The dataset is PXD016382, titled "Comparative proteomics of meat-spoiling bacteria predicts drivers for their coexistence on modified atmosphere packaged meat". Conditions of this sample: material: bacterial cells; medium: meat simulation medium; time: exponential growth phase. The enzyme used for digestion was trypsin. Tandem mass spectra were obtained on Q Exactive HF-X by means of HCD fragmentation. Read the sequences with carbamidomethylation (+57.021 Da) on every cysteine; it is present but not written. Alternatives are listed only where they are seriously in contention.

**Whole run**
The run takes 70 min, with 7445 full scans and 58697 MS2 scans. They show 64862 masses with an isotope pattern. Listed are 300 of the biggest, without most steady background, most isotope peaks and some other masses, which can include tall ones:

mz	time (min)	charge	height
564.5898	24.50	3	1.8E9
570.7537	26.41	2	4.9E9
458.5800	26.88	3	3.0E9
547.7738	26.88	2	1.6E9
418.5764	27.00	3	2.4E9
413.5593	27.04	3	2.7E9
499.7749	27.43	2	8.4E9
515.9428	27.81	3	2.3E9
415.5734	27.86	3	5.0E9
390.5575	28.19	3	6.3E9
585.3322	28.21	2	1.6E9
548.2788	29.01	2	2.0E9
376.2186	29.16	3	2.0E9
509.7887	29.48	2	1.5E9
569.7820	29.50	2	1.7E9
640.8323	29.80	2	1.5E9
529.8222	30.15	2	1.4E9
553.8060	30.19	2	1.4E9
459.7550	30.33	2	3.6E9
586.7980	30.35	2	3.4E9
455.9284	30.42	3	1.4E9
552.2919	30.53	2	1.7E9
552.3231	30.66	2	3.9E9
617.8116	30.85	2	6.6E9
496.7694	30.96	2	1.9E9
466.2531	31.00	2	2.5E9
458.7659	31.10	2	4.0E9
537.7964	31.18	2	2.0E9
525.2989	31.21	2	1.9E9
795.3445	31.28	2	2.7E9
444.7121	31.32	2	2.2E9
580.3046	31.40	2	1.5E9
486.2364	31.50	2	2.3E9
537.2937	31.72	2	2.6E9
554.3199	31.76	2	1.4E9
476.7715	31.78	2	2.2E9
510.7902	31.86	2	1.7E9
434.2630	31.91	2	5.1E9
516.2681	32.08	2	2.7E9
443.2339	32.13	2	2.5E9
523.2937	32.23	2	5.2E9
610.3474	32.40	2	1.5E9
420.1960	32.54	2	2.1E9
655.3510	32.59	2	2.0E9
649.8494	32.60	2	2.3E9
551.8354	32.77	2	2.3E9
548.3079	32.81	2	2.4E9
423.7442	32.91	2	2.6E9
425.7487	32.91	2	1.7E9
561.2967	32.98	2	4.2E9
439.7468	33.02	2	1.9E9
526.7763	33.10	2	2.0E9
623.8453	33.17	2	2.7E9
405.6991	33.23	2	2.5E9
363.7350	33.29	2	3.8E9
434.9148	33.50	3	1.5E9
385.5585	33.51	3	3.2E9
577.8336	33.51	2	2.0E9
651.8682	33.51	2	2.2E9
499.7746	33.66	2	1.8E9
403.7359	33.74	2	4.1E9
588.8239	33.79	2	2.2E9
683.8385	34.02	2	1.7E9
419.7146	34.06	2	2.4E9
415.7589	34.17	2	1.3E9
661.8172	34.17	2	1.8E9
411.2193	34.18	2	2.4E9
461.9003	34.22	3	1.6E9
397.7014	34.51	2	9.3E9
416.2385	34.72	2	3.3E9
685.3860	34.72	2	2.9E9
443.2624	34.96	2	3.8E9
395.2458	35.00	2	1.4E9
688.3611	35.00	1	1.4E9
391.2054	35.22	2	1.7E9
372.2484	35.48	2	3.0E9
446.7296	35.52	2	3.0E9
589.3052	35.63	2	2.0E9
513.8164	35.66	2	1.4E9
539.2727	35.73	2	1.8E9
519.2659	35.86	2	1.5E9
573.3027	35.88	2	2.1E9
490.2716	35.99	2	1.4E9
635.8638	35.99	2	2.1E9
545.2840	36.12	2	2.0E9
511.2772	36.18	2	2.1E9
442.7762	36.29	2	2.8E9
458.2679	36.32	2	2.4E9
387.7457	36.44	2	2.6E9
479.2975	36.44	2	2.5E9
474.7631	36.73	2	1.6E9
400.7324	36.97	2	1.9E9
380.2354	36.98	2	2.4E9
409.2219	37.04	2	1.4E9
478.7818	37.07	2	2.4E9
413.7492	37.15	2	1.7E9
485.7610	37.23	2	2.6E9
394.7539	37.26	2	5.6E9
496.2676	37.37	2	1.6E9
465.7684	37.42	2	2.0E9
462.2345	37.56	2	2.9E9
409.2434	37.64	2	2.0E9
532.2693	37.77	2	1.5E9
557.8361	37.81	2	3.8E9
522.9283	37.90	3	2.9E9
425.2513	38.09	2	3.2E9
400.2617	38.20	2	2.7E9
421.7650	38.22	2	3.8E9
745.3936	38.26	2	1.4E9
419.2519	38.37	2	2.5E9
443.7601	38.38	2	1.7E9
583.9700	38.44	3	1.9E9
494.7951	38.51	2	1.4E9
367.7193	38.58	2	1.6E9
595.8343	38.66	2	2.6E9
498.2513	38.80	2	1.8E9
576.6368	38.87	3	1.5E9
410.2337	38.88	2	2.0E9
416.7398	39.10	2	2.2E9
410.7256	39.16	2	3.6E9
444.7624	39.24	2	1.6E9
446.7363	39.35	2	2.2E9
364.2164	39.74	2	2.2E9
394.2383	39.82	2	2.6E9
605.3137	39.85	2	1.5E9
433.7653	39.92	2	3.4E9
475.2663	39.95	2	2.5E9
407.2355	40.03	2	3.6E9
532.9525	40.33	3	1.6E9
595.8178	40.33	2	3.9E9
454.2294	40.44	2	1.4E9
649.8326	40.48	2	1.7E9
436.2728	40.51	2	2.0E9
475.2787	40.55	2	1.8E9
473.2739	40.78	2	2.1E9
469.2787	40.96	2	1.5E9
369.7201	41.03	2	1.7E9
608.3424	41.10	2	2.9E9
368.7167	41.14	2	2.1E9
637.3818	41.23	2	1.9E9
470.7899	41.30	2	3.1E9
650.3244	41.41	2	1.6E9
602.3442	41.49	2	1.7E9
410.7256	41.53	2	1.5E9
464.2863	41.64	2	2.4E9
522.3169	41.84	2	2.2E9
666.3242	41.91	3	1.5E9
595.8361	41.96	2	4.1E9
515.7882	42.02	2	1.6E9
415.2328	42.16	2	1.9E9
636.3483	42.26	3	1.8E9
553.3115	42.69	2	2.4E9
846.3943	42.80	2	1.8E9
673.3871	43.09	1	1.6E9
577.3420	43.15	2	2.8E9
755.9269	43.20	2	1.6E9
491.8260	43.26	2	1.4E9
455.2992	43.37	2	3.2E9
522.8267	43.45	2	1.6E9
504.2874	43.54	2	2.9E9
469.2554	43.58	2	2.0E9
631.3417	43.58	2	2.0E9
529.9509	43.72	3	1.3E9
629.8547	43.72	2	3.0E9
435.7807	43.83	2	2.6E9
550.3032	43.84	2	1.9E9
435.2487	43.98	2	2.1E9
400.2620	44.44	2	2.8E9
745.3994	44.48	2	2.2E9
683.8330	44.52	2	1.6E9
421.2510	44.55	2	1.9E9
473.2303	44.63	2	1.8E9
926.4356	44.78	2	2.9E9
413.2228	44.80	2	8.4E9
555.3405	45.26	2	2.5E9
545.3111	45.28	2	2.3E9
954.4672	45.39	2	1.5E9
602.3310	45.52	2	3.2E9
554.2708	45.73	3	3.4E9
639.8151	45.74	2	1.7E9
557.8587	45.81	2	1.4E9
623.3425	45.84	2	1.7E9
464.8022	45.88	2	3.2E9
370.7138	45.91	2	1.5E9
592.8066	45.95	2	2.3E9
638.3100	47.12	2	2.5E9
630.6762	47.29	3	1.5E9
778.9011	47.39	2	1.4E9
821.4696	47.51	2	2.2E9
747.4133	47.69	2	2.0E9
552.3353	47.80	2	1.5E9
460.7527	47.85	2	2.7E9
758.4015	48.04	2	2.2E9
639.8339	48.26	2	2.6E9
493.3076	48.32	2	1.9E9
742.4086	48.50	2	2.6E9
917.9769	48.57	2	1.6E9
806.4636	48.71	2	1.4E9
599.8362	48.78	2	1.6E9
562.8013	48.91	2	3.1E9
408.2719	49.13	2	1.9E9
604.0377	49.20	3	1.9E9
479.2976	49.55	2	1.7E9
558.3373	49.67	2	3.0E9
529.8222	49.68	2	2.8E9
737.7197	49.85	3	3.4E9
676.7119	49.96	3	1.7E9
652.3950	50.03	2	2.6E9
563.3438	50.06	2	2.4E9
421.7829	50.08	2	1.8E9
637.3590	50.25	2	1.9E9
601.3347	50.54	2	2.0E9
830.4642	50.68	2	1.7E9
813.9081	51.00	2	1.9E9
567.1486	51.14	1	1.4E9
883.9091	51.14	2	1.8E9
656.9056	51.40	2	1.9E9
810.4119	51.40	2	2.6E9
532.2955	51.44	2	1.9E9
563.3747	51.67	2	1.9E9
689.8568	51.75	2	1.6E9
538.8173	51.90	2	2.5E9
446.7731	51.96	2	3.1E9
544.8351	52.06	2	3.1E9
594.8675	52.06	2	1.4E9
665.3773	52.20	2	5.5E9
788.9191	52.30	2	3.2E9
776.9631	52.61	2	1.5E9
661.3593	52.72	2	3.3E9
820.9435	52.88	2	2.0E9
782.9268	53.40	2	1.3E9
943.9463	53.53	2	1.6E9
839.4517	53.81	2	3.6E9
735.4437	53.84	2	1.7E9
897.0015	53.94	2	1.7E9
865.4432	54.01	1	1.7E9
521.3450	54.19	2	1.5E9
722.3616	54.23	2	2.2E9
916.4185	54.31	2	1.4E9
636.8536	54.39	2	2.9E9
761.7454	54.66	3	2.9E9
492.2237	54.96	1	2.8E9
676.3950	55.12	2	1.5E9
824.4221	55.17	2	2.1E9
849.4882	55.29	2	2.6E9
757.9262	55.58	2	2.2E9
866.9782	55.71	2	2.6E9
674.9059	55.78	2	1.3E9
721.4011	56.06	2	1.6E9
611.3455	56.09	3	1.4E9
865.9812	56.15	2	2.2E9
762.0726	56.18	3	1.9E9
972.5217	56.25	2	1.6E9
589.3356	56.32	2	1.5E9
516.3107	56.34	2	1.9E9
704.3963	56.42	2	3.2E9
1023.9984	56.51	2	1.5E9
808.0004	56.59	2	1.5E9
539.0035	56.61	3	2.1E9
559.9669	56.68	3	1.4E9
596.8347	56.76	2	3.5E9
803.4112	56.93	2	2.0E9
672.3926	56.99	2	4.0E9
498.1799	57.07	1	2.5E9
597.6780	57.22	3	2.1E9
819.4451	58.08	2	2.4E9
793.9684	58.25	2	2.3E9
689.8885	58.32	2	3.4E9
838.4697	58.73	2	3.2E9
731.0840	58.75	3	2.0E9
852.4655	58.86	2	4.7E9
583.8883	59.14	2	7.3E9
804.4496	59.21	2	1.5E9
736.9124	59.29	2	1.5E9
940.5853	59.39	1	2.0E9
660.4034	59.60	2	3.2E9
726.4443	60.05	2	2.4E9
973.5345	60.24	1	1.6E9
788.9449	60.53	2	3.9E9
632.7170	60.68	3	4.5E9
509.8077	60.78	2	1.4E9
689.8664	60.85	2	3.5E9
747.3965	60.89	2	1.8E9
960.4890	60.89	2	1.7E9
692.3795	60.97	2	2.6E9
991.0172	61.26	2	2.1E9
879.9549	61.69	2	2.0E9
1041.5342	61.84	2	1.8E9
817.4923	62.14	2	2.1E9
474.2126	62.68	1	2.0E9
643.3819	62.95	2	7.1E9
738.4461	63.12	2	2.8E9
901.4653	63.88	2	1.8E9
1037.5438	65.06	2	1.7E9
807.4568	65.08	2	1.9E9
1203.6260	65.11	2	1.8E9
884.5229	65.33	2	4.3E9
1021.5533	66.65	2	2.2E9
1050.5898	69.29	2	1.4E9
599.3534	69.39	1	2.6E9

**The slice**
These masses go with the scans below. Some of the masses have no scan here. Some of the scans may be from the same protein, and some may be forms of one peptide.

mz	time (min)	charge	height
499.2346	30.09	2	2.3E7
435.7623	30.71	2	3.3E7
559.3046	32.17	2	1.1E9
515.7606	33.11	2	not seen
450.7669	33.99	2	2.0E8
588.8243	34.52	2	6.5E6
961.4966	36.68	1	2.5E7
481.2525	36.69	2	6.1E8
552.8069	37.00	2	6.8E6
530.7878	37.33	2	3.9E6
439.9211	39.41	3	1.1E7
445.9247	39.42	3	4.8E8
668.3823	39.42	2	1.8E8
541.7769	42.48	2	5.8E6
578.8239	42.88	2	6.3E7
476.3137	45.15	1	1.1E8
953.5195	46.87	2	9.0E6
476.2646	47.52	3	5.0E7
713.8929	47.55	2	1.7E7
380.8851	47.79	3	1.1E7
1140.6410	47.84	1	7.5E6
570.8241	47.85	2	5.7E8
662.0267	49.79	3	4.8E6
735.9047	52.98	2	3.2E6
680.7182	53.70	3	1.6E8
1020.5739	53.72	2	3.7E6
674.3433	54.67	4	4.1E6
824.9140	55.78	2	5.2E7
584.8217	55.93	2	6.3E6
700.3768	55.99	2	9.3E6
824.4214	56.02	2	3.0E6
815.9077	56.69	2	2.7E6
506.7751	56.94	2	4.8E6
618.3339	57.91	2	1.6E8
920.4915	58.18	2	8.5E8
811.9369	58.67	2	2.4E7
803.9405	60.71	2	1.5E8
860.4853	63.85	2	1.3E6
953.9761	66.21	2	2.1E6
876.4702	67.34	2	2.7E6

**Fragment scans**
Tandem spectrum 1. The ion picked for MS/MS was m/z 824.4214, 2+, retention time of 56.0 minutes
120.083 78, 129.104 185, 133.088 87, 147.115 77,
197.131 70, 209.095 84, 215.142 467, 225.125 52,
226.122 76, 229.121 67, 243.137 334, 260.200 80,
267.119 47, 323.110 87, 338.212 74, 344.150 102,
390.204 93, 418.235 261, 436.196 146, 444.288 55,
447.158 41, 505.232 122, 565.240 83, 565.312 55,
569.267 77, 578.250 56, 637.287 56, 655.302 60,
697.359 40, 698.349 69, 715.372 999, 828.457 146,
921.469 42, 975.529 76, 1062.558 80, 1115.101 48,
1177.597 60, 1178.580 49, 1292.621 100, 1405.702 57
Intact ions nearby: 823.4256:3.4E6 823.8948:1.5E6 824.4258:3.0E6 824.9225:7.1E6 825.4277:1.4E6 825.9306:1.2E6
Possible identities:
1) EILDDSFIPIDNEK (very strong)
Peak labels: {"F immonium": 120.083, "y1-H2O": 129.104, "y1": 147.115, "a2": 215.142, "b2-H2O": 225.125, "int. LD": 229.121, "b2": 243.137, "b3-H2O": 338.212, "int. LDD": 344.150, "y3": 390.204, "y4": 505.232, "int. PIDNE": 569.267, "b6-H2O": 655.302, "y6-H2O": 697.359, "y6-NH3": 698.349, "y6": 715.372, "y7": 828.457, "y8": 975.529, "y9": 1062.558, "y10": 1177.597, "y11": 1292.621, "y12": 1405.702}

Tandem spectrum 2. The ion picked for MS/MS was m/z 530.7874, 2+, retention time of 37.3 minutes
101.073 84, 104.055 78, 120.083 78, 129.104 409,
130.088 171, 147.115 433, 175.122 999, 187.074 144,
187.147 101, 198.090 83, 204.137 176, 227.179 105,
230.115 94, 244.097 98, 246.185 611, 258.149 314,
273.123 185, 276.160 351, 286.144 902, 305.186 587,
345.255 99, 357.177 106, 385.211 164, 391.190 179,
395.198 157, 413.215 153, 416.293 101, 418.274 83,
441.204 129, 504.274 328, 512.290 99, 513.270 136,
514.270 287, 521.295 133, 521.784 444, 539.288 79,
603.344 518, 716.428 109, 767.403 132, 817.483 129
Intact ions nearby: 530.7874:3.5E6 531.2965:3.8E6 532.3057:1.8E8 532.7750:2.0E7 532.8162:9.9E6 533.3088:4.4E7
Possible identities:
1) QDTIVLDEK (very strong)
Peak labels: {"a1": 101.073, "y1-H2O": 129.104, "y1-NH3": 130.088, "y1": 147.115, "b2": 244.097, "y2-H2O": 258.149, "y2": 276.160, "y3": 391.190, "b4-NH3": 441.204, "y4": 504.274, "precursor-H2O++": 521.784, "b5-H2O": 539.288, "y5": 603.344, "y6": 716.428, "b7-H2O": 767.403, "y7": 817.483}

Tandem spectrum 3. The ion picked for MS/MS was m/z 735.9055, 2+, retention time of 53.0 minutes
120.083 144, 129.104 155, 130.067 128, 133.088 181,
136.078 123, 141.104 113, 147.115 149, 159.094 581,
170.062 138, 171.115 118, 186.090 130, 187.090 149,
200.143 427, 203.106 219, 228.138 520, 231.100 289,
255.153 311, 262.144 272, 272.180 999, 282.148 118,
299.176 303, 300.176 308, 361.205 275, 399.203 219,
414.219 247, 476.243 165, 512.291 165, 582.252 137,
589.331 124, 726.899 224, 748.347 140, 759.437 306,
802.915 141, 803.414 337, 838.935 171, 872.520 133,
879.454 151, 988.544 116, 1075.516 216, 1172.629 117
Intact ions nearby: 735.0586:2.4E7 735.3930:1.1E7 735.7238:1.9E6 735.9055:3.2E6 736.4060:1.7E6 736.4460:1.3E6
Possible identities:
1) QGIGNELGIIDVDK (very strong)
Peak labels: {"y1-H2O": 129.104, "y1": 147.115, "b2": 186.090, "int. GIG": 228.138, "y2": 262.144, "b3-NH3": 282.148, "b3": 299.176, "y4": 476.243, "y5": 589.331, "precursor-H2O++": 726.899, "y7": 759.437, "y8": 872.520, "y11": 1172.629}

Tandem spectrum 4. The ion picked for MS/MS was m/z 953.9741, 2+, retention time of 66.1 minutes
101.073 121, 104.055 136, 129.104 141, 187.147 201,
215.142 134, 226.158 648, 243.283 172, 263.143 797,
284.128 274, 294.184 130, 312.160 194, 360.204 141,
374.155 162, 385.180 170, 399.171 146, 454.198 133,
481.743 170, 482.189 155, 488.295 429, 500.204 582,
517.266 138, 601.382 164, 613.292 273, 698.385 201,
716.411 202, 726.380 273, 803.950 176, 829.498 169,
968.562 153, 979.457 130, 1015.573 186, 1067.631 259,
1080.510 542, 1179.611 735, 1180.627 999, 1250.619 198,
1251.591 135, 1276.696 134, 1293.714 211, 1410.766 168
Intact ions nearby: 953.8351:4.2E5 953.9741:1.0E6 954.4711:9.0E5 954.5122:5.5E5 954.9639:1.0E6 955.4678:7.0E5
Possible identities:
1) MNQQENFWLDLPKPF (very strong)
Peak labels: {"Q immonium": 101.073, "M immonium": 104.055, "y2": 263.143, "b3": 374.155, "y4": 488.295, "y5": 601.382, "y6": 716.411, "y7": 829.498, "y8": 1015.573, "y10": 1276.696}

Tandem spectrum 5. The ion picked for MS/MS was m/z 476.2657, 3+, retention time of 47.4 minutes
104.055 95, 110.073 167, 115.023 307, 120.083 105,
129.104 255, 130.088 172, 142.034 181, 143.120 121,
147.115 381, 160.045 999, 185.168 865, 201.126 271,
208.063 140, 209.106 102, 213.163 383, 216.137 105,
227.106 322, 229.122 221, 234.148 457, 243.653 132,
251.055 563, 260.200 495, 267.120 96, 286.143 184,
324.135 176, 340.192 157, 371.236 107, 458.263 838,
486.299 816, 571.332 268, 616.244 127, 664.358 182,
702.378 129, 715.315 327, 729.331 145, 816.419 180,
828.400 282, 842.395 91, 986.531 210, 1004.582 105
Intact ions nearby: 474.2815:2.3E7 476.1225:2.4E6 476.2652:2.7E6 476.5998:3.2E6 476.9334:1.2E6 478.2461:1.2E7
Possible identities:
1) VDAHYEIIPEIK (very strong)
Peak labels: {"H immonium": 110.073, "y1-H2O": 129.104, "y1-NH3": 130.088, "y1": 147.115, "y4++": 243.653, "y2": 260.200, "b3": 286.143, "int. DAH": 324.135, "int. IPE": 340.192, "y3-H2O": 371.236, "y4": 486.299, "y11++": 664.358, "b6": 715.315, "b7": 828.400, "y8": 1004.582}

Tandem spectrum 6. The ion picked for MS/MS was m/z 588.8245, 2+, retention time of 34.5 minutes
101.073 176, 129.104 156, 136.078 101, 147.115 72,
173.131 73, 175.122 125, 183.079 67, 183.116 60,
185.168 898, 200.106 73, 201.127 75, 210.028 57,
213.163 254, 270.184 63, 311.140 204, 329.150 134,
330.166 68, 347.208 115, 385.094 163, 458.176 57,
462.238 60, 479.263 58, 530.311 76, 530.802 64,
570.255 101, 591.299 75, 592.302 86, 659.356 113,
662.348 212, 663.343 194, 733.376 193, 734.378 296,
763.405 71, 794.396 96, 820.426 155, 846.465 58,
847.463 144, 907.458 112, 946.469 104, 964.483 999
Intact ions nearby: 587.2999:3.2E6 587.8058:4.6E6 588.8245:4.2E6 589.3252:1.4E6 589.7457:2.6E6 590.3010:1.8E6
Possible identities:
1) VIGSGTSLDTAR (very strong)
Peak labels: {"int. SL-CO": 173.131, "y1": 175.122, "int. SL-H2O": 183.116, "a2": 185.168, "int. SL": 201.127, "b2": 213.163, "b3": 270.184, "y3": 347.208, "y4": 462.238, "y7": 763.405, "y8": 820.426, "y9": 907.458, "y10-H2O": 946.469, "y10": 964.483}
Apparently also in the isolation window: EAQIAASTMPR/2 at m/z 587.81, with b3 329.150, y5 591.299, y7 733.376, y8 846.465

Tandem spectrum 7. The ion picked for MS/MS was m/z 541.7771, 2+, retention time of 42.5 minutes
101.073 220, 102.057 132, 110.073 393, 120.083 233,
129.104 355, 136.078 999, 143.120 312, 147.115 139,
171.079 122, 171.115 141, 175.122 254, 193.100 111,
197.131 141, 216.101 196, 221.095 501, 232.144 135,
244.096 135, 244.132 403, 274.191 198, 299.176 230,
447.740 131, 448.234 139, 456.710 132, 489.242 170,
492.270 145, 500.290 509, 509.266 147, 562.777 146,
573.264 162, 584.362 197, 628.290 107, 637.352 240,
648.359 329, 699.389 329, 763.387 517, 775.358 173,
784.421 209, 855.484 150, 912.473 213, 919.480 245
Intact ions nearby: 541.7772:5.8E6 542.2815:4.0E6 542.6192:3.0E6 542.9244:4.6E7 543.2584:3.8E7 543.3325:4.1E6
Possible identities:
1) YGVDGVM(ox)IGR (very strong)
Peak labels: {"Y immonium": 136.078, "y1": 175.122, "a2": 193.100, "b2": 221.095, "y2": 232.144, "y4": 492.270, "y6-CH4SO": 584.362, "y6": 648.359, "y7-CH4SO": 699.389, "y7": 763.387, "y9-CH4SO": 855.484, "y9": 919.480}

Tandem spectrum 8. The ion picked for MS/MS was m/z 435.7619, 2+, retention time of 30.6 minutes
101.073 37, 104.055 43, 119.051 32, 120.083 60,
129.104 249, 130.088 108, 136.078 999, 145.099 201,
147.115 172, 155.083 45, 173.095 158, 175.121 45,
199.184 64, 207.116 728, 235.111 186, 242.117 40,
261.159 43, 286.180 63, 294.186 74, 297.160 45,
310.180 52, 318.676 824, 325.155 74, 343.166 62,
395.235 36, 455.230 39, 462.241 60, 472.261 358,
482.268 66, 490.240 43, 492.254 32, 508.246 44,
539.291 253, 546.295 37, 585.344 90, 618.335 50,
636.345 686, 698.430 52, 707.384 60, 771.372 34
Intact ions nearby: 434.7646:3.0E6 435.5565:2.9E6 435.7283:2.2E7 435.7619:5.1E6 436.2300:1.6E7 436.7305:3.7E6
Possible identities:
1) TAIIPNNK (very strong)
Peak labels: {"y1-H2O": 129.104, "y1-NH3": 130.088, "a2": 145.099, "y1": 147.115, "b2-H2O": 155.083, "b2": 173.095, "y2": 261.159, "b3": 286.180, "y4-NH3": 455.230, "y4": 472.261, "y5": 585.344, "y6": 698.430, "b7-NH3": 707.384}

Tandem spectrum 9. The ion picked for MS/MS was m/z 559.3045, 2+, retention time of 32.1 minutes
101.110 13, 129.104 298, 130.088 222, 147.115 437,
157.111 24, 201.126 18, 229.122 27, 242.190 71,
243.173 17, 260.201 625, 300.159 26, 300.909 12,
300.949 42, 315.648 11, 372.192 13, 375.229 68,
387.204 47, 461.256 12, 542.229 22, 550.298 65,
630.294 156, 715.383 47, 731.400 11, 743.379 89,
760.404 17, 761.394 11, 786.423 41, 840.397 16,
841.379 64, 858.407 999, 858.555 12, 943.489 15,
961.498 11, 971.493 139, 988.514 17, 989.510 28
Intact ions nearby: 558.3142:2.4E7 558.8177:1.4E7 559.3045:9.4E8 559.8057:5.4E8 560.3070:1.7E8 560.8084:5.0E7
Possible identities:
1) RTEGDALDLK (very strong)
Peak labels: {"K immonium": 101.110, "y1-H2O": 129.104, "y1-NH3": 130.088, "y1": 147.115, "int. LD-CO": 201.126, "int. LD": 229.122, "y2-H2O": 242.190, "y2-NH3": 243.173, "y2": 260.201, "int. DAL": 300.159, "b6++": 315.648, "b7++": 372.192, "y3": 375.229, "b3": 387.204, "b5-NH3": 542.229, "precursor-H2O++": 550.298, "b6": 630.294, "a7": 715.383, "y7": 731.400, "b7": 743.379, "b8-H2O": 840.397, "b8-NH3": 841.379, "b8": 858.407, "y9-H2O": 943.489, "y9": 961.498, "b9": 971.493}

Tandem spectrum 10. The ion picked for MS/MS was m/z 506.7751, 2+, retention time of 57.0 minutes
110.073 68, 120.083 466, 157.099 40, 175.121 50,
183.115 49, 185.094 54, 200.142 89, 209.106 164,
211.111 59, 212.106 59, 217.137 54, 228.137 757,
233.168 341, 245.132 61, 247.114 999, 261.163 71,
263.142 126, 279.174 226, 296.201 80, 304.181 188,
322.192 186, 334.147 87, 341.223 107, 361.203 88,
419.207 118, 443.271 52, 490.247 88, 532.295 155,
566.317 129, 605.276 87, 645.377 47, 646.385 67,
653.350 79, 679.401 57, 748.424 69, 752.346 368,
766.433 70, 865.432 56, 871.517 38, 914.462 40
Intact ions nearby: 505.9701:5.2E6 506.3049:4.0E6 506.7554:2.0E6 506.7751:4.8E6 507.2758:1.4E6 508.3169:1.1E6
Possible identities:
1) HALPFLSPM (very strong)
Peak labels: {"H immonium": 110.073, "F immonium": 120.083, "int. SP-CO": 157.099, "int. SP": 185.094, "b2": 209.106, "int. PF-CO": 217.137, "int. FL-CO": 233.168, "int. PF": 245.132, "y2": 247.114, "int. FL": 261.163, "b3-H2O": 304.181, "b3": 322.192, "y3": 334.147, "b5": 566.317, "b6": 679.401, "b7-H2O": 748.424, "b7": 766.433}

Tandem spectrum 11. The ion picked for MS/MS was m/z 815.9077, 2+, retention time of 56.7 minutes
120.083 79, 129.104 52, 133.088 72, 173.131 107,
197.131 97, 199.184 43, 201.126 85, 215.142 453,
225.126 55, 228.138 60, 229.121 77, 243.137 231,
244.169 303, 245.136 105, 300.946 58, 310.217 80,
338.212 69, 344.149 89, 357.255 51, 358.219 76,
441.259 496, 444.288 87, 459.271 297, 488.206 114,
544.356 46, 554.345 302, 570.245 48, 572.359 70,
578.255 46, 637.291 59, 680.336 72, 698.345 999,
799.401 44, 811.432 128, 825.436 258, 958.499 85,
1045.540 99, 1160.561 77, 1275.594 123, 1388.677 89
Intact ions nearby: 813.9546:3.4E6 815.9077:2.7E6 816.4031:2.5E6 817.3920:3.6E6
Compared with scan 1, this peptide measures about 17.03 Da lighter. The peaks in common include scan 1's b2. Moved by the same mass: that scan's y4 to 488.206, y6 to 698.345, y7 to 811.432, y8 to 958.499, y9 to 1045.540.
Possible identities:
1) EILDDSFIPIDN(-nh3)EK (moderate)
Peak labels: {"F immonium": 120.083, "y1-H2O": 129.104, "int. LD-CO": 201.126, "a2": 215.142, "b2-H2O": 225.126, "int. LD": 229.121, "b2": 243.137, "b3-H2O": 338.212, "int. LDD": 344.149, "int. FIP": 358.219, "y4": 488.206, "y6-H2O": 680.336, "y6": 698.345, "y7": 811.432, "y8": 958.499, "y9": 1045.540, "y10": 1160.561, "y11": 1275.594, "y12": 1388.677}

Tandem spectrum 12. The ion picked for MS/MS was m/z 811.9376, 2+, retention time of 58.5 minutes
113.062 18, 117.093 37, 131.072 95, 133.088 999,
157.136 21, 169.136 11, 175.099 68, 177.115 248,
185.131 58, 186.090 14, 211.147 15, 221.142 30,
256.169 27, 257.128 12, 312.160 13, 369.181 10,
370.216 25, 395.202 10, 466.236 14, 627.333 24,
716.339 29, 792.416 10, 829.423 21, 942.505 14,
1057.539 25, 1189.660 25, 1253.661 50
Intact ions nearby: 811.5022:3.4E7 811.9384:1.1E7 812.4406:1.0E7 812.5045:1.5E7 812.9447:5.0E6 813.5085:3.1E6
Possible identities:
1) IAANPVDILSYATM(ox)K (very strong)
Peak labels: {"a2": 157.136, "b2": 185.131, "b3": 256.169, "b4": 370.216, "y3": 395.202, "y4": 466.236, "y11++": 627.333, "y6": 716.339, "y7": 829.423, "y8": 942.505, "y9": 1057.539, "y11-CH4SO": 1189.660, "y11": 1253.661}

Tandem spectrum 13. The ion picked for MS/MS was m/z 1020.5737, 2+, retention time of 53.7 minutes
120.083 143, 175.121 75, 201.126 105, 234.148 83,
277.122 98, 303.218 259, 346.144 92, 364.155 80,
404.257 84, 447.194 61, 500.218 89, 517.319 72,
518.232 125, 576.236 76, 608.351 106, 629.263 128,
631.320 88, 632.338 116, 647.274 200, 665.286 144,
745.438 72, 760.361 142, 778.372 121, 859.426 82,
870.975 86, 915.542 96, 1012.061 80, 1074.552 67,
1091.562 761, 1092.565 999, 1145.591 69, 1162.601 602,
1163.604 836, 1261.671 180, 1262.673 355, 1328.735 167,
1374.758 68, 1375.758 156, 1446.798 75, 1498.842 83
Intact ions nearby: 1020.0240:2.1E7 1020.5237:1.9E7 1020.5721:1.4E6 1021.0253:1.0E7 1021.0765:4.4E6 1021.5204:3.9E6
Possible identities:
1) SLVNQGIGNELGIIDVDKR (very strong)
Peak labels: {"y1": 175.121, "b2": 201.126, "y2": 303.218, "y4": 517.319, "y6": 745.438, "y16++": 870.975, "y8": 915.542, "precursor-NH3++": 1012.061, "y12": 1328.735, "y14": 1498.842}

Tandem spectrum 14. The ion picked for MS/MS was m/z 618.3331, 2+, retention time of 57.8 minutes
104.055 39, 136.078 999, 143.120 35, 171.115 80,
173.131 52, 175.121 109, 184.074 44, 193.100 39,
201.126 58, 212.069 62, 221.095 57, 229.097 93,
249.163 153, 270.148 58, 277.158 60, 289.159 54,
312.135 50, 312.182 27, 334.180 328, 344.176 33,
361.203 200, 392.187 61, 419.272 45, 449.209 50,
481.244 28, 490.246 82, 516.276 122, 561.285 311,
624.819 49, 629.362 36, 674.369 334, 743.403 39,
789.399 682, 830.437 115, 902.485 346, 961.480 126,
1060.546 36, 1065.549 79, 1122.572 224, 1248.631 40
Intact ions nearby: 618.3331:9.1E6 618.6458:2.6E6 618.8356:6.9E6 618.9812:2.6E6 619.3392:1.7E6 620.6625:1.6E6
Possible identities:
1) LGYLDIAEWR (very strong)
Peak labels: {"Y immonium": 136.078, "a2": 143.120, "b2": 171.115, "y1": 175.121, "int. GY-CO": 193.100, "int. GY": 221.095, "int. YL-CO": 249.163, "int. YL": 277.158, "b3": 334.180, "y2-NH3": 344.176, "y2": 361.203, "int. YLD": 392.187, "int. GYLD": 449.209, "y3": 490.246, "y4": 561.285, "y5": 674.369, "y6": 789.399, "y7": 902.485, "y8": 1065.549, "y9": 1122.572}

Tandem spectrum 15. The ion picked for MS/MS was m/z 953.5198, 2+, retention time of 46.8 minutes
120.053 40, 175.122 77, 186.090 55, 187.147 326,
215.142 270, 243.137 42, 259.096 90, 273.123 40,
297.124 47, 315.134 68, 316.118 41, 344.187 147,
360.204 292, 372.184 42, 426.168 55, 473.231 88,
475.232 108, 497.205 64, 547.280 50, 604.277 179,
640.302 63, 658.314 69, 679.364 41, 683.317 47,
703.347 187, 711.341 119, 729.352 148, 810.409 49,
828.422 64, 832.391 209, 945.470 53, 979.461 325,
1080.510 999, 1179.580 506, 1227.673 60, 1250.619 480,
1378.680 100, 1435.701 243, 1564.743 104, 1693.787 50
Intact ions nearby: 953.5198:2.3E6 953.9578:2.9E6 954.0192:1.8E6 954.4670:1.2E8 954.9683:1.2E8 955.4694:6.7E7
Possible identities:
1) GSGLINHPDTAAEIIQAAK (weak)
2) TFINVGRFSVEKSHER (very weak)
Peak labels (best match): {"b7": 679.364, "y12": 1227.673}

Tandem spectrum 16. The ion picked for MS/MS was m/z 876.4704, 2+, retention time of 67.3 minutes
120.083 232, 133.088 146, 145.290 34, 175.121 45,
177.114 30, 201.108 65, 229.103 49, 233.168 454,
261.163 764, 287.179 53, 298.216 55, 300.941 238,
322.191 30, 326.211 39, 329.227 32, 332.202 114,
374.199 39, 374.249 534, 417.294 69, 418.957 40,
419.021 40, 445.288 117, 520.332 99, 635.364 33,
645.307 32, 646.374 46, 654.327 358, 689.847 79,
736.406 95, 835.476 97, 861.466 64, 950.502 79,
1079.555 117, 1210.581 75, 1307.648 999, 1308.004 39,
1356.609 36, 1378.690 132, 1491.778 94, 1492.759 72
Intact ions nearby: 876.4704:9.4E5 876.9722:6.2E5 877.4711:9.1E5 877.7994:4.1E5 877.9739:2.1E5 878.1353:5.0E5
Possible identities:
1) FILAPMEDVTDVVFR (very strong)
Peak labels: {"F immonium": 120.083, "y1": 175.121, "int. PM-CO": 201.108, "int. PM": 229.103, "a2": 233.168, "b2": 261.163, "int. ILA": 298.216, "y2": 322.191, "b3": 374.249, "a4": 417.294, "b4": 445.288, "y4": 520.332, "y5": 635.364, "y11++": 654.327, "y12++": 689.847, "y6": 736.406, "y7": 835.476, "y8": 950.502, "y9": 1079.555, "y10": 1210.581, "y11": 1307.648, "y12": 1378.690, "y13": 1491.778}

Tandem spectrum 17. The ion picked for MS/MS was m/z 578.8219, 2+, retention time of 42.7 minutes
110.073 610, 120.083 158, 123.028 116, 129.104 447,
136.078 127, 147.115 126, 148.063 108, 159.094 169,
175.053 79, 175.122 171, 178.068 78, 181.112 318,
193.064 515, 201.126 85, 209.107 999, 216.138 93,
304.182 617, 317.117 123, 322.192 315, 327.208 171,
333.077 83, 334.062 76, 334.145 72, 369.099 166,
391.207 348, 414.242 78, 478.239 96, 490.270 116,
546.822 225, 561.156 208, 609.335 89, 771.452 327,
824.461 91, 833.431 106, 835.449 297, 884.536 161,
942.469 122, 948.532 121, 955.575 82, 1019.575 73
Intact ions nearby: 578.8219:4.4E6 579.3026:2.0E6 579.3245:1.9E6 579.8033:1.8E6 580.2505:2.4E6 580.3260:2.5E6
Against scan 10, the neutral mass is about 144.09 Da heavier. The peaks in common include that scan's b2 and b3. Shifted by that mass: that scan's y2 to 391.207 (y3 here), y3 to 478.239 (y4 here).
Possible identities:
1) HALPFLSPM(ox)K (very strong)
Peak labels: {"H immonium": 110.073, "F immonium": 120.083, "y1-H2O": 129.104, "y1": 147.115, "a2": 181.112, "int. LS": 201.126, "b2": 209.107, "b3-H2O": 304.182, "b3": 322.192, "y3-CH4SO": 327.208, "y3": 391.207, "y4-CH4SO": 414.242, "y4": 478.239, "precursor-CH4SO++": 546.822, "y7-CH4SO": 771.452, "y7": 835.449, "y8-CH4SO": 884.536, "y8": 948.532, "y9-CH4SO": 955.575, "y9": 1019.575}

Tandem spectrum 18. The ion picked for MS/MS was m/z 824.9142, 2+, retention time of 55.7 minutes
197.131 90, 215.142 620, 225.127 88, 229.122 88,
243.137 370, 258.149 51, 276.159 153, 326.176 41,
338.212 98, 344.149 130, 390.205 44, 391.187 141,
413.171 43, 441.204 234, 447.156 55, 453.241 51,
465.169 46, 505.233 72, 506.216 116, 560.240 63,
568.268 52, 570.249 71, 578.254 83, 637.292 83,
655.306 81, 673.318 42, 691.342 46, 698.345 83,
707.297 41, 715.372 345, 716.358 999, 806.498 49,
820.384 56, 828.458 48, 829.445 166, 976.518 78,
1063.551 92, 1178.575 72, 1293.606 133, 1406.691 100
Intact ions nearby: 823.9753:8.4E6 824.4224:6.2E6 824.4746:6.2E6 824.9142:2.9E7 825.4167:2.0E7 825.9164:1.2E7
Relative to scan 1, this peptide measures about 0.99 Da heavier. Shared peaks include scan 1's b2. Moved by the same mass: that scan's y3 to 391.187, y4 to 506.216, y6 to 716.358, y7 to 829.445, y8 to 976.518.
Possible identities:
1) EILDDSFIPIDN(deam)EK (very strong)
Peak labels: {"a2": 215.142, "b2-H2O": 225.127, "int. LD": 229.122, "b2": 243.137, "y2-H2O": 258.149, "y2": 276.159, "int. PID": 326.176, "b3-H2O": 338.212, "int. LDD": 344.149, "y3": 391.187, "int. PIDN(deam)": 441.204, "b4-H2O": 453.241, "int. DDSF": 465.169, "y4": 506.216, "b5-H2O": 568.268, "int. PIDN(deam)E": 570.249, "b6-H2O": 655.306, "b6": 673.318, "y6-H2O": 698.345, "y6": 716.358, "b7": 820.384, "y7": 829.445, "y8": 976.518, "y9": 1063.551, "y10": 1178.575, "y11": 1293.606, "y12": 1406.691}

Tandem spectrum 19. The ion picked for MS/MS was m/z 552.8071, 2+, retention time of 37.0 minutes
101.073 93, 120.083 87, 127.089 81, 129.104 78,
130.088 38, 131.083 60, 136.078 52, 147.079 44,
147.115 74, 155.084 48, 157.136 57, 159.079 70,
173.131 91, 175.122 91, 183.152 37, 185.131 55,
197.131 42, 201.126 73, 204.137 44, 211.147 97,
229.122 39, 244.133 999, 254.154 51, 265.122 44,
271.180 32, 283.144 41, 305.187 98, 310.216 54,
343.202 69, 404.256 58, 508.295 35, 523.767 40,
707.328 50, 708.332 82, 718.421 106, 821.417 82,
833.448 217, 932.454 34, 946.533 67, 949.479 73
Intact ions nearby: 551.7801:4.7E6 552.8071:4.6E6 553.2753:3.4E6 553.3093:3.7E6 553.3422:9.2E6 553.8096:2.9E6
Possible identities:
1) ASLDSNIVSAK (very strong)
Peak labels: {"y1-H2O": 129.104, "y1-NH3": 130.088, "a2": 131.083, "y1": 147.115, "b2": 159.079, "y2-NH3": 201.126, "b3-H2O": 254.154, "y3": 305.187, "y4": 404.256, "y7": 718.421, "y8": 833.448, "y9": 946.533}

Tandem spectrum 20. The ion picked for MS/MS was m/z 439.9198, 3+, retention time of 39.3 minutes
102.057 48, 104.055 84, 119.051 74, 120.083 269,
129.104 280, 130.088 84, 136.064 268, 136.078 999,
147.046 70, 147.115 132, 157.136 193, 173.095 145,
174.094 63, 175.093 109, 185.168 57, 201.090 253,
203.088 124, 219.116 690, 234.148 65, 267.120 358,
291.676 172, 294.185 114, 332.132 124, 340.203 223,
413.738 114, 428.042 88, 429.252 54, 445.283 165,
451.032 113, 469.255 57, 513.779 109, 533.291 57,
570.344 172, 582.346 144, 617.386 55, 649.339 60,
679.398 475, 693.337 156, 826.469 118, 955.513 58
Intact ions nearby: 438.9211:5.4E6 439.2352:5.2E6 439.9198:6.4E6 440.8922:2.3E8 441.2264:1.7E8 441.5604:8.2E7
Possible identities:
1) KGATAYGVAS(-h2o)ALAR (very weak)
Peak labels: {"Y immonium": 136.078, "b4-H2O": 340.203, "b5": 429.252, "y6": 570.344, "b7": 649.339}

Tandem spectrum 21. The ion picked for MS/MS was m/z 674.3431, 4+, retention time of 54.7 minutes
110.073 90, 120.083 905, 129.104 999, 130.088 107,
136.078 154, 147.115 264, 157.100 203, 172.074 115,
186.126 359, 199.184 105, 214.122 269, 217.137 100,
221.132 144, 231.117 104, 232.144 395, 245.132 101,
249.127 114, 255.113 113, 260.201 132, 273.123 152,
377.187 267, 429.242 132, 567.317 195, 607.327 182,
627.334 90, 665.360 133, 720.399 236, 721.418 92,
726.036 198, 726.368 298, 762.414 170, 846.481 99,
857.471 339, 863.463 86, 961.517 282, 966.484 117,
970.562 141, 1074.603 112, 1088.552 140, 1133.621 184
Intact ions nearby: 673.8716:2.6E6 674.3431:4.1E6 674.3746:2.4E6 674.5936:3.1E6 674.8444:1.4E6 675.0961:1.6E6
Possible identities:
1) GVFTNPFAFEKEPTEHTPEEFLK (strong)
Peak labels: {"H immonium": 110.073, "F immonium": 120.083, "a2": 129.104, "y1-NH3": 130.088, "y1": 147.115, "b2": 157.100, "int. PF-CO": 217.137, "int. FT-CO": 221.132, "int. FT-H2O": 231.117, "int. PF": 245.132, "int. FT": 249.127, "y2": 260.201, "y5": 665.360, "y18+++": 726.036, "y18+++ M+1": 726.368, "y6": 762.414, "y7": 863.463, "y16++": 966.484, "y18++": 1088.552}

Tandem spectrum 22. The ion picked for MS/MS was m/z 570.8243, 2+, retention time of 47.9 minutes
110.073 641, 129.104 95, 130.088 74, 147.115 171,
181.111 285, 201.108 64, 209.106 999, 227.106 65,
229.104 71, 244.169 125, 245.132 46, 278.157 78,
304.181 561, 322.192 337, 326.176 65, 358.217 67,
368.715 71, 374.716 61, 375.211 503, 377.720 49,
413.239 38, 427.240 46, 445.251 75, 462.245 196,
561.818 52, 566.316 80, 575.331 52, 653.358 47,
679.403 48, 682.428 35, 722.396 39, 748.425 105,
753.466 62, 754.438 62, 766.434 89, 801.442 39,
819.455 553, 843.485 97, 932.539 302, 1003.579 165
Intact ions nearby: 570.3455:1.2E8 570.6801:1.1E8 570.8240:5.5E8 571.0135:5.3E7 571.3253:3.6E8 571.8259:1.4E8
Compared with scan 17, this peptide measures about 16.00 Da lighter. The peaks in common include scan 17's b2, b3 and y1. Shifted by that mass: scan 17's y3 to 375.211, y4 to 462.245, y7 to 819.455, y8 to 932.539, y9 to 1003.579.
Possible identities:
1) HALPFLSPMK (very strong)
Peak labels: {"H immonium": 110.073, "y1-H2O": 129.104, "y1-NH3": 130.088, "y1": 147.115, "a2": 181.111, "int. PM-CO": 201.108, "b2": 209.106, "int. PM": 229.104, "int. PF": 245.132, "y2": 278.157, "b3-H2O": 304.181, "b3": 322.192, "int. LPF": 358.217, "b7-H2O++": 374.716, "y3": 375.211, "int. PFLS": 445.251, "y4": 462.245, "precursor-H2O++": 561.818, "b5": 566.316, "y5": 575.331, "b6": 679.403, "y6": 722.396, "b7-H2O": 748.425, "b7": 766.434, "y7-H2O": 801.442, "y7": 819.455, "y8": 932.539, "y9": 1003.579}

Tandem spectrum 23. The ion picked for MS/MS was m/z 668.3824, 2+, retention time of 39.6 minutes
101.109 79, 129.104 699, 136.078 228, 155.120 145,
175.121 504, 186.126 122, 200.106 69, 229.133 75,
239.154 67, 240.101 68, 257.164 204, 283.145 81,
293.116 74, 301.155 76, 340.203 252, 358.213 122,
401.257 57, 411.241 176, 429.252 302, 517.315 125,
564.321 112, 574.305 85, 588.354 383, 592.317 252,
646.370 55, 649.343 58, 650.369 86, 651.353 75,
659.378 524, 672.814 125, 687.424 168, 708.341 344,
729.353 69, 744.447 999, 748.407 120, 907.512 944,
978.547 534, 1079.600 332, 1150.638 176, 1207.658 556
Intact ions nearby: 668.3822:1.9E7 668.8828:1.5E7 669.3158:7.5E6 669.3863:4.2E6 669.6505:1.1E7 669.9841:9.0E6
Possible identities:
1) KGATAYGVASALAR (very strong)
Peak labels: {"a1": 101.109, "Y immonium": 136.078, "y1": 175.121, "b2": 186.126, "y2-NH3": 229.133, "b3-H2O": 239.154, "b3": 257.164, "int. GATA": 301.155, "b4-H2O": 340.203, "b4": 358.213, "a5": 401.257, "b5-H2O": 411.241, "b5": 429.252, "y5": 517.315, "a6": 564.321, "b6-H2O": 574.305, "y6": 588.354, "b6": 592.317, "b7": 649.343, "precursor-H2O++": 659.378, "y7": 687.424, "y8": 744.447, "b8": 748.407, "y9": 907.512, "y10": 978.547, "y11": 1079.600, "y12": 1150.638, "y13": 1207.658}

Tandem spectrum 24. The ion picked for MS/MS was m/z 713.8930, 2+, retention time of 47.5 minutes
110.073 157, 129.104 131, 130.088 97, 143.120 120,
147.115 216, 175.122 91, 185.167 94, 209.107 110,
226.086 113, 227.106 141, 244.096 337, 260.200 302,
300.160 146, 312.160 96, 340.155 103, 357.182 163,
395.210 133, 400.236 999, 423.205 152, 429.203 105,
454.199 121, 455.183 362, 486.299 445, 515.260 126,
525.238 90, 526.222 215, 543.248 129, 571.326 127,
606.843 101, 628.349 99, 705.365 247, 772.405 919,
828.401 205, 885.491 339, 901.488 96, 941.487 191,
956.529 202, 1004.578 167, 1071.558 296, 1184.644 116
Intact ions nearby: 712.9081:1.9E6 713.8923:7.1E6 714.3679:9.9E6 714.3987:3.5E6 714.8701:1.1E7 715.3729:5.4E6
The same neutral mass as scan 5, at another charge and at about the same time. The peaks in common include that scan's b7, y1, y2, y4 and y8.
Possible identities:
1) VDAHYEIIPEIK (very strong)
Peak labels: {"H immonium": 110.073, "y1-H2O": 129.104, "y1-NH3": 130.088, "y1": 147.115, "y2": 260.200, "a4": 395.210, "b4": 423.205, "y4": 486.299, "y9++": 571.326, "y10++": 606.843, "b7": 828.401, "b8": 941.487, "y8": 1004.578}
Apparently also in the isolation window: QDIDALGSLDPQR/2 at m/z 714.37, with y1 175.122, b2 244.096, b3 357.182, y3 400.236, b5 543.248, y5 628.349, y7 772.405, y8 885.491, y9 956.529, y10 1071.558, y11 1184.644

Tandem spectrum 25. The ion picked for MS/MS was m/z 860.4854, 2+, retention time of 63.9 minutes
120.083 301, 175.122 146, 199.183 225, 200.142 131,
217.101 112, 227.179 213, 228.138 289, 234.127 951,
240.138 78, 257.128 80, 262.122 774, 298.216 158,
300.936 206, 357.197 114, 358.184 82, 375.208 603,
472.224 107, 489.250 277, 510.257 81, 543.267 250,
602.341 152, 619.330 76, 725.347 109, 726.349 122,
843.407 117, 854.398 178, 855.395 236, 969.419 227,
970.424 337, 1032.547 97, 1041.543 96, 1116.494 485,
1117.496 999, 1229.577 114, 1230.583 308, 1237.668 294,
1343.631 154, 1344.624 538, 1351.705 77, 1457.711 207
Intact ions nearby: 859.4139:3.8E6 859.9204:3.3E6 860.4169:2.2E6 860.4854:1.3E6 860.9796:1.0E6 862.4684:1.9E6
Possible identities:
1) LIAANPVDILSYATMK (strong)
Peak labels: {"a2": 199.183, "b2": 227.179, "b3": 298.216, "y9": 1041.543, "y11": 1237.668, "y12": 1351.705}

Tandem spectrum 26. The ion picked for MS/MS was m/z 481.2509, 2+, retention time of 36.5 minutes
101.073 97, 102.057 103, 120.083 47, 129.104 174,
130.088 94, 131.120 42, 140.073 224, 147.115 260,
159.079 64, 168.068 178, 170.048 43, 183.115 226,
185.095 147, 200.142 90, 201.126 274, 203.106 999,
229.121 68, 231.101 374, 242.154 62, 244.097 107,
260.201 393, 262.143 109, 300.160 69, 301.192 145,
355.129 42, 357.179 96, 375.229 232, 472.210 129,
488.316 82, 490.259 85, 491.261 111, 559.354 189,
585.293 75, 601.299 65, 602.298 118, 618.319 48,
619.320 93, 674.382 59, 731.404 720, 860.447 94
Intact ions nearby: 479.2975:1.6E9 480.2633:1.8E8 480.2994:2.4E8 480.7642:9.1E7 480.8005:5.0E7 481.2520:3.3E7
Compared with scan 9, this peptide measures about 156.11 Da lighter. Recurring here: scan 9's y1, y2, y3 and y7. Moved by the same mass: scan 9's b3 to 231.101 (b2 here).
Possible identities:
1) TEGDALDLK (very strong)
Peak labels: {"E immonium": 102.057, "y1-H2O": 129.104, "y1-NH3": 130.088, "y1": 147.115, "int. LD-CO": 201.126, "a2": 203.106, "int. LD": 229.121, "b2": 231.101, "int. GDA": 244.097, "y2": 260.201, "int. DAL": 300.160, "int. GDAL": 357.179, "y3": 375.229, "y4": 488.316, "y5": 559.354, "y6": 674.382, "y7": 731.404, "y8": 860.447}

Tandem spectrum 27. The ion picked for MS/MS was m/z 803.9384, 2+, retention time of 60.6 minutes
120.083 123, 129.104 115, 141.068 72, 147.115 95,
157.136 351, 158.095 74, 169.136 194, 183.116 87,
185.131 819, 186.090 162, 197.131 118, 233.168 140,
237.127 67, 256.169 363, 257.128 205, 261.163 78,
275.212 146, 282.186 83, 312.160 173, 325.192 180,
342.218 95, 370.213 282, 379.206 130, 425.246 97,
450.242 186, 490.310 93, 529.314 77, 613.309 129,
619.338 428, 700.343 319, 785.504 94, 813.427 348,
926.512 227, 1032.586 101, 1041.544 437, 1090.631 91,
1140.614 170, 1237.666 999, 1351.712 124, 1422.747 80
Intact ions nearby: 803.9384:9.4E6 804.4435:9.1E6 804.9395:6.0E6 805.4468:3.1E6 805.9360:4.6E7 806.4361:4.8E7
Against scan 12, the neutral mass is about 16.00 Da lighter. The peaks in common include that scan's b2, b3 and b4. Shifted by that mass: scan 12's y3 to 379.206, y4 to 450.242, y6 to 700.343, y7 to 813.427, y8 to 926.512.
Possible identities:
1) IAANPVDILSYATMK (very strong)
Peak labels: {"y1-H2O": 129.104, "y1": 147.115, "a2": 157.136, "int. AN-CO": 158.095, "int. PV-CO": 169.136, "b2": 185.131, "int. AN": 186.090, "int. PV": 197.131, "b3": 256.169, "int. AAN": 257.128, "int. PVD": 312.160, "a4": 342.218, "b4": 370.213, "y3": 379.206, "int. PVDI": 425.246, "y4": 450.242, "y5": 613.309, "y11++": 619.338, "y6": 700.343, "y7": 813.427, "y8": 926.512, "y9": 1041.544, "y10": 1140.614, "y11": 1237.666, "y12": 1351.712, "y13": 1422.747}

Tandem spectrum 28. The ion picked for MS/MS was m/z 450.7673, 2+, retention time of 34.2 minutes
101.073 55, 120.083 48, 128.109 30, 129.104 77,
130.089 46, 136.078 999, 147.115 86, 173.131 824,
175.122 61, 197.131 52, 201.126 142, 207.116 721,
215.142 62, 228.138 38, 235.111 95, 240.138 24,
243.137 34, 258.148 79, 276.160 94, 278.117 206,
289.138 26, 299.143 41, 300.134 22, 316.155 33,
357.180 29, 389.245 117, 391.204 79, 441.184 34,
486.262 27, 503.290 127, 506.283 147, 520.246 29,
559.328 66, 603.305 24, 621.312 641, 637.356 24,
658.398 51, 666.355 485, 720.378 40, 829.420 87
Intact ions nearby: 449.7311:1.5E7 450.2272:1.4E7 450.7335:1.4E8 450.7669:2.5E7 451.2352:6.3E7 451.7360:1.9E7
Possible identities:
1) ELVNNALK (weak)
Peak labels: {"y1-NH3": 130.089, "y1": 147.115, "a2": 215.142, "b2": 243.137, "y5": 559.328, "y6": 658.398}

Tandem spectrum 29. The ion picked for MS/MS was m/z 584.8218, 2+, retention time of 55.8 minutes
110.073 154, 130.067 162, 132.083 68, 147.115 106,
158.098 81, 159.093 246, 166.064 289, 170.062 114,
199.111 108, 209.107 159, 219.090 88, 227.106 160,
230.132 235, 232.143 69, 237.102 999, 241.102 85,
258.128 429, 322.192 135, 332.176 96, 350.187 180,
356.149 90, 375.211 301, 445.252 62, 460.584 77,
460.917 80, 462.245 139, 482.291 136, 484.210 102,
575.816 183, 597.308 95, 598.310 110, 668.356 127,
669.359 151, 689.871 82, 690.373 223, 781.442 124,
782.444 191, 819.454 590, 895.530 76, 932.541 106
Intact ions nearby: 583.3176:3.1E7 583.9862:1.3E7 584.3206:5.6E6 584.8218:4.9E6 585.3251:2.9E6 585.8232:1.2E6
Compared with scan 22, this peptide measures about 28.00 Da heavier. The peaks in common include that scan's y1, y3, y4, y7 and y8. Shifted by that mass: scan 22's b2 to 237.102, b3 to 350.187.
Possible identities:
1) (fo)-HALPFLSPMK (strong)
Peak labels: {"H immonium": 110.073, "y1": 147.115, "b1": 166.064, "a2": 209.107, "b2-H2O": 219.090, "b2": 237.102, "a3": 322.192, "b3-H2O": 332.176, "b3": 350.187, "y3": 375.211, "int. PFLS": 445.252, "y4": 462.245, "precursor-H2O++": 575.816, "y7": 819.454, "y8": 932.541}

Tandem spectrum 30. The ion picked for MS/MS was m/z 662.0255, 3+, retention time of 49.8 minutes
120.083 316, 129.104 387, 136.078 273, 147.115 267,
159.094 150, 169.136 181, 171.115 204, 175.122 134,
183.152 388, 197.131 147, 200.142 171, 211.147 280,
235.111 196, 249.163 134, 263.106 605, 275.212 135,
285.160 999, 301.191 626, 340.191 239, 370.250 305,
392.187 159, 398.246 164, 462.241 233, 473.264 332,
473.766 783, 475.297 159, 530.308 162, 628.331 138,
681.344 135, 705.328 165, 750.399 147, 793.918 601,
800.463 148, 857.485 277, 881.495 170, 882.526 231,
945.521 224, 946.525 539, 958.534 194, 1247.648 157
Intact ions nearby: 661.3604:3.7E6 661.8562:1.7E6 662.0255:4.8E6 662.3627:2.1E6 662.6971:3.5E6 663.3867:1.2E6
Possible identities:
1) IGNLPIESW(ox)TGPLDAEKK (moderate)
Peak labels: {"y1-H2O": 129.104, "y1": 147.115, "W immonium": 159.094, "b2": 171.115, "y2": 275.212, "b3": 285.160, "int. PIE": 340.191, "a4": 370.250, "b4": 398.246, "y4": 475.297, "y14++": 793.918, "y7": 800.463, "y8": 857.485, "y9": 958.534, "y11": 1247.648}

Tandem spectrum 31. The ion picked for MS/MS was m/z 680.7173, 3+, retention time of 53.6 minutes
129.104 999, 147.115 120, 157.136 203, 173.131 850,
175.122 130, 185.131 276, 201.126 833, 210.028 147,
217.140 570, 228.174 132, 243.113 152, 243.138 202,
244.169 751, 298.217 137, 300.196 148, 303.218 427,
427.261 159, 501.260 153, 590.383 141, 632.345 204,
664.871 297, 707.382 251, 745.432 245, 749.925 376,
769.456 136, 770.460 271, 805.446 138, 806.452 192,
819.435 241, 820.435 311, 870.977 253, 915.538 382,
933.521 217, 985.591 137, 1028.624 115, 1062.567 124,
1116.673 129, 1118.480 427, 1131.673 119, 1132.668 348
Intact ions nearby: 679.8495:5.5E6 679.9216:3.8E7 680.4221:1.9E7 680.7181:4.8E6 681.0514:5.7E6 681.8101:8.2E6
Same neutral mass as scan 13, at another charge and at about the same time. Shared peaks include that scan's b2, y1, y2, y6, y8 and y16++.
Possible identities:
1) SLVNQGIGNELGIIDVDKR (very strong)
Peak labels: {"a2": 173.131, "y1": 175.122, "b2": 201.126, "int. NQ": 243.113, "int. EL": 243.138, "b3": 300.196, "y2": 303.218, "y5": 632.345, "y12++": 664.871, "y6": 745.432, "y14++": 749.925, "y15-NH3++": 805.446, "y16++": 870.977, "y8": 915.538, "b18++": 933.521, "y9": 1028.624}

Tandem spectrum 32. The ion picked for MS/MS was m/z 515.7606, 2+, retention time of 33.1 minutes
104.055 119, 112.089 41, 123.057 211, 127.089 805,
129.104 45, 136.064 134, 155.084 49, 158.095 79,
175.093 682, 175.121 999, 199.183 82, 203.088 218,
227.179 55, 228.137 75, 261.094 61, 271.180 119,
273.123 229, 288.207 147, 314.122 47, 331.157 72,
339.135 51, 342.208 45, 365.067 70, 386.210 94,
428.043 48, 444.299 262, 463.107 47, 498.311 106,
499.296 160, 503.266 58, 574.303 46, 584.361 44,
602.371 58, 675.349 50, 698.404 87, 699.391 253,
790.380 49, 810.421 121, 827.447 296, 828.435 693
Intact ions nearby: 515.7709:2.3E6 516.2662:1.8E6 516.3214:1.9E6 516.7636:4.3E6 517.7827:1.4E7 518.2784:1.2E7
Possible identities:
1) AMEN(-nh3)SAGVLR (moderate)
Peak labels: {"M immonium": 104.055, "R-NH3 immonium": 112.089, "y1-NH3": 158.095, "a2": 175.093, "y1": 175.121, "b2": 203.088, "int. AGV": 228.137, "int. ME": 261.094, "y2-NH3": 271.180, "y2": 288.207, "b3-H2O": 314.122, "y4": 444.299, "y5-NH3": 498.311, "y6-H2O": 584.361, "y6": 602.371, "y7": 699.391, "y8-H2O": 810.421, "y8": 828.435}

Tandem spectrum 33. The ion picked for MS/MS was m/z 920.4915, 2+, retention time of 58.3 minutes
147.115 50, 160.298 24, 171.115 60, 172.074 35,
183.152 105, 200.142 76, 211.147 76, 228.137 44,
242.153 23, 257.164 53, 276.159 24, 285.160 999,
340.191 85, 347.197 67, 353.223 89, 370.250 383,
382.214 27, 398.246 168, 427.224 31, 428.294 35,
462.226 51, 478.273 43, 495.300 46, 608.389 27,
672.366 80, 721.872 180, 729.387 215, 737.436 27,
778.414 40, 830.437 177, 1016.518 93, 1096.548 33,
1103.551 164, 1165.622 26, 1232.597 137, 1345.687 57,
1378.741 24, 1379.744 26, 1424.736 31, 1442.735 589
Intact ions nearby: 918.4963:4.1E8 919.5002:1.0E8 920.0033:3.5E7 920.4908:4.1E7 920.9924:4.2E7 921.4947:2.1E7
Possible identities:
1) IGNLPIESWTGPLDAEK (very strong)
Peak labels: {"y1": 147.115, "b2": 171.115, "int. GN": 172.074, "int. LP-CO": 183.152, "int. NL-CO": 200.142, "int. LP": 211.147, "int. NL": 228.137, "a3": 257.164, "y2": 276.159, "b3": 285.160, "int. PIE": 340.191, "y3": 347.197, "a4": 370.250, "int. GNLP": 382.214, "b4": 398.246, "int. PIES": 427.224, "y4": 462.226, "b5-NH3": 478.273, "b5": 495.300, "b6": 608.389, "y6": 672.366, "y13++": 721.872, "y7": 729.387, "b7": 737.436, "y14++": 778.414, "y8": 830.437, "y9": 1016.518, "y10": 1103.551, "y11": 1232.597, "y12": 1345.687, "y13-H2O": 1424.736, "y13": 1442.735}

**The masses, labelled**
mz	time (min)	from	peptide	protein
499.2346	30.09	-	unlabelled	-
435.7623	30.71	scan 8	TAIIPNNK	ldh
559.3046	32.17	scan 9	RTEGDALDLK	ldh
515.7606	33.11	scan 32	AMEN(-nh3)SAGVLR (uncertain)	ldh, if the peptide is right
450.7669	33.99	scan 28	ELVNNALK (only a guess)	dusC, if the peptide is right
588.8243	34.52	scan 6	VIGSGTSLDTAR	ldh
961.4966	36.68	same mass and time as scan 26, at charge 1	TEGDALDLK	ldh
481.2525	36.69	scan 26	TEGDALDLK	ldh
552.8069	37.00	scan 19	ASLDSNIVSAK	ycgQ
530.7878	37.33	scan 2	QDTIVLDEK	ycgQ
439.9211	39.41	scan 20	KGATAYGVAS(-h2o)ALAR (only a guess)	ldh, if the peptide is right
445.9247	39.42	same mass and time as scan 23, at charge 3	KGATAYGVASALAR	ldh
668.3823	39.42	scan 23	KGATAYGVASALAR	ldh
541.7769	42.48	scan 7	YGVDGVM(ox)IGR	dusC
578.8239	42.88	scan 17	HALPFLSPM(ox)K	ldh
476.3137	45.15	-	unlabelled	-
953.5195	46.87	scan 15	GSGLINHPDTAAEIIQAAK (uncertain)	dusC, if the peptide is right
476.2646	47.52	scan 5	VDAHYEIIPEIK	dusC
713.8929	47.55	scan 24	VDAHYEIIPEIK	dusC
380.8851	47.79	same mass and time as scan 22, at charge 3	HALPFLSPMK	ldh
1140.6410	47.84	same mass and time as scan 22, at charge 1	HALPFLSPMK	ldh
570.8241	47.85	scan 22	HALPFLSPMK	ldh
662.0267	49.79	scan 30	IGNLPIESW(ox)TGPLDAEKK (uncertain)	ldh, if the peptide is right
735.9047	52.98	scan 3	QGIGNELGIIDVDK	ldh
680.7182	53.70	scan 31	SLVNQGIGNELGIIDVDKR	ldh
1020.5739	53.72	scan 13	SLVNQGIGNELGIIDVDKR	ldh
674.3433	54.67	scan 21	GVFTNPFAFEKEPTEHTPEEFLK	dusC
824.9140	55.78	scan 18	EILDDSFIPIDN(deam)EK	a variant or close relative of ldh
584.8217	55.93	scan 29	(fo)-HALPFLSPMK	ldh
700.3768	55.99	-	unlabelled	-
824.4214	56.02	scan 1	EILDDSFIPIDNEK	a variant or close relative of ldh
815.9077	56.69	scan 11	EILDDSFIPIDN(-nh3)EK (uncertain)	a variant or close relative of ldh, if the peptide is right
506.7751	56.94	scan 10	HALPFLSPM	ldh
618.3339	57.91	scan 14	LGYLDIAEWR	dusC
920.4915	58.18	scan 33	IGNLPIESWTGPLDAEK	ldh
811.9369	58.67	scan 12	IAANPVDILSYATM(ox)K	ldh
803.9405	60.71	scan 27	IAANPVDILSYATMK	ldh
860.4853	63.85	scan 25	LIAANPVDILSYATMK	ldh
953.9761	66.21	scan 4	MNQQENFWLDLPKPF	dusC
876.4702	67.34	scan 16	FILAPMEDVTDVVFR	dusC

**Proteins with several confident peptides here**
- Scans 1, 3, 6, 8, 9, 10, 12, 13, 17, 18, 22, 23, 25, 26, 27, 29, 31 and 33: 13 peptides of L-lactate dehydrogenase (ldh, A0A2X0QQL6) or of its close relatives. Scans 11, 20, 30 and 32 may belong here too.
- Scans 2 and 19: 2 peptides of TIGR03943 family protein (ycgQ, A0A1D2K3B0). These scans cover residues 106-116 and 164-172 of its 289 residues.
- Scans 4, 5, 7, 14, 16, 21 and 24: 6 peptides of tRNA-dihydrouridine synthase (dusC, A0A1D2KS62). These scans cover residues 1-30, 148-157, 184-195 and 226-258 of its 325 residues. Scans 15 and 28 may belong here too.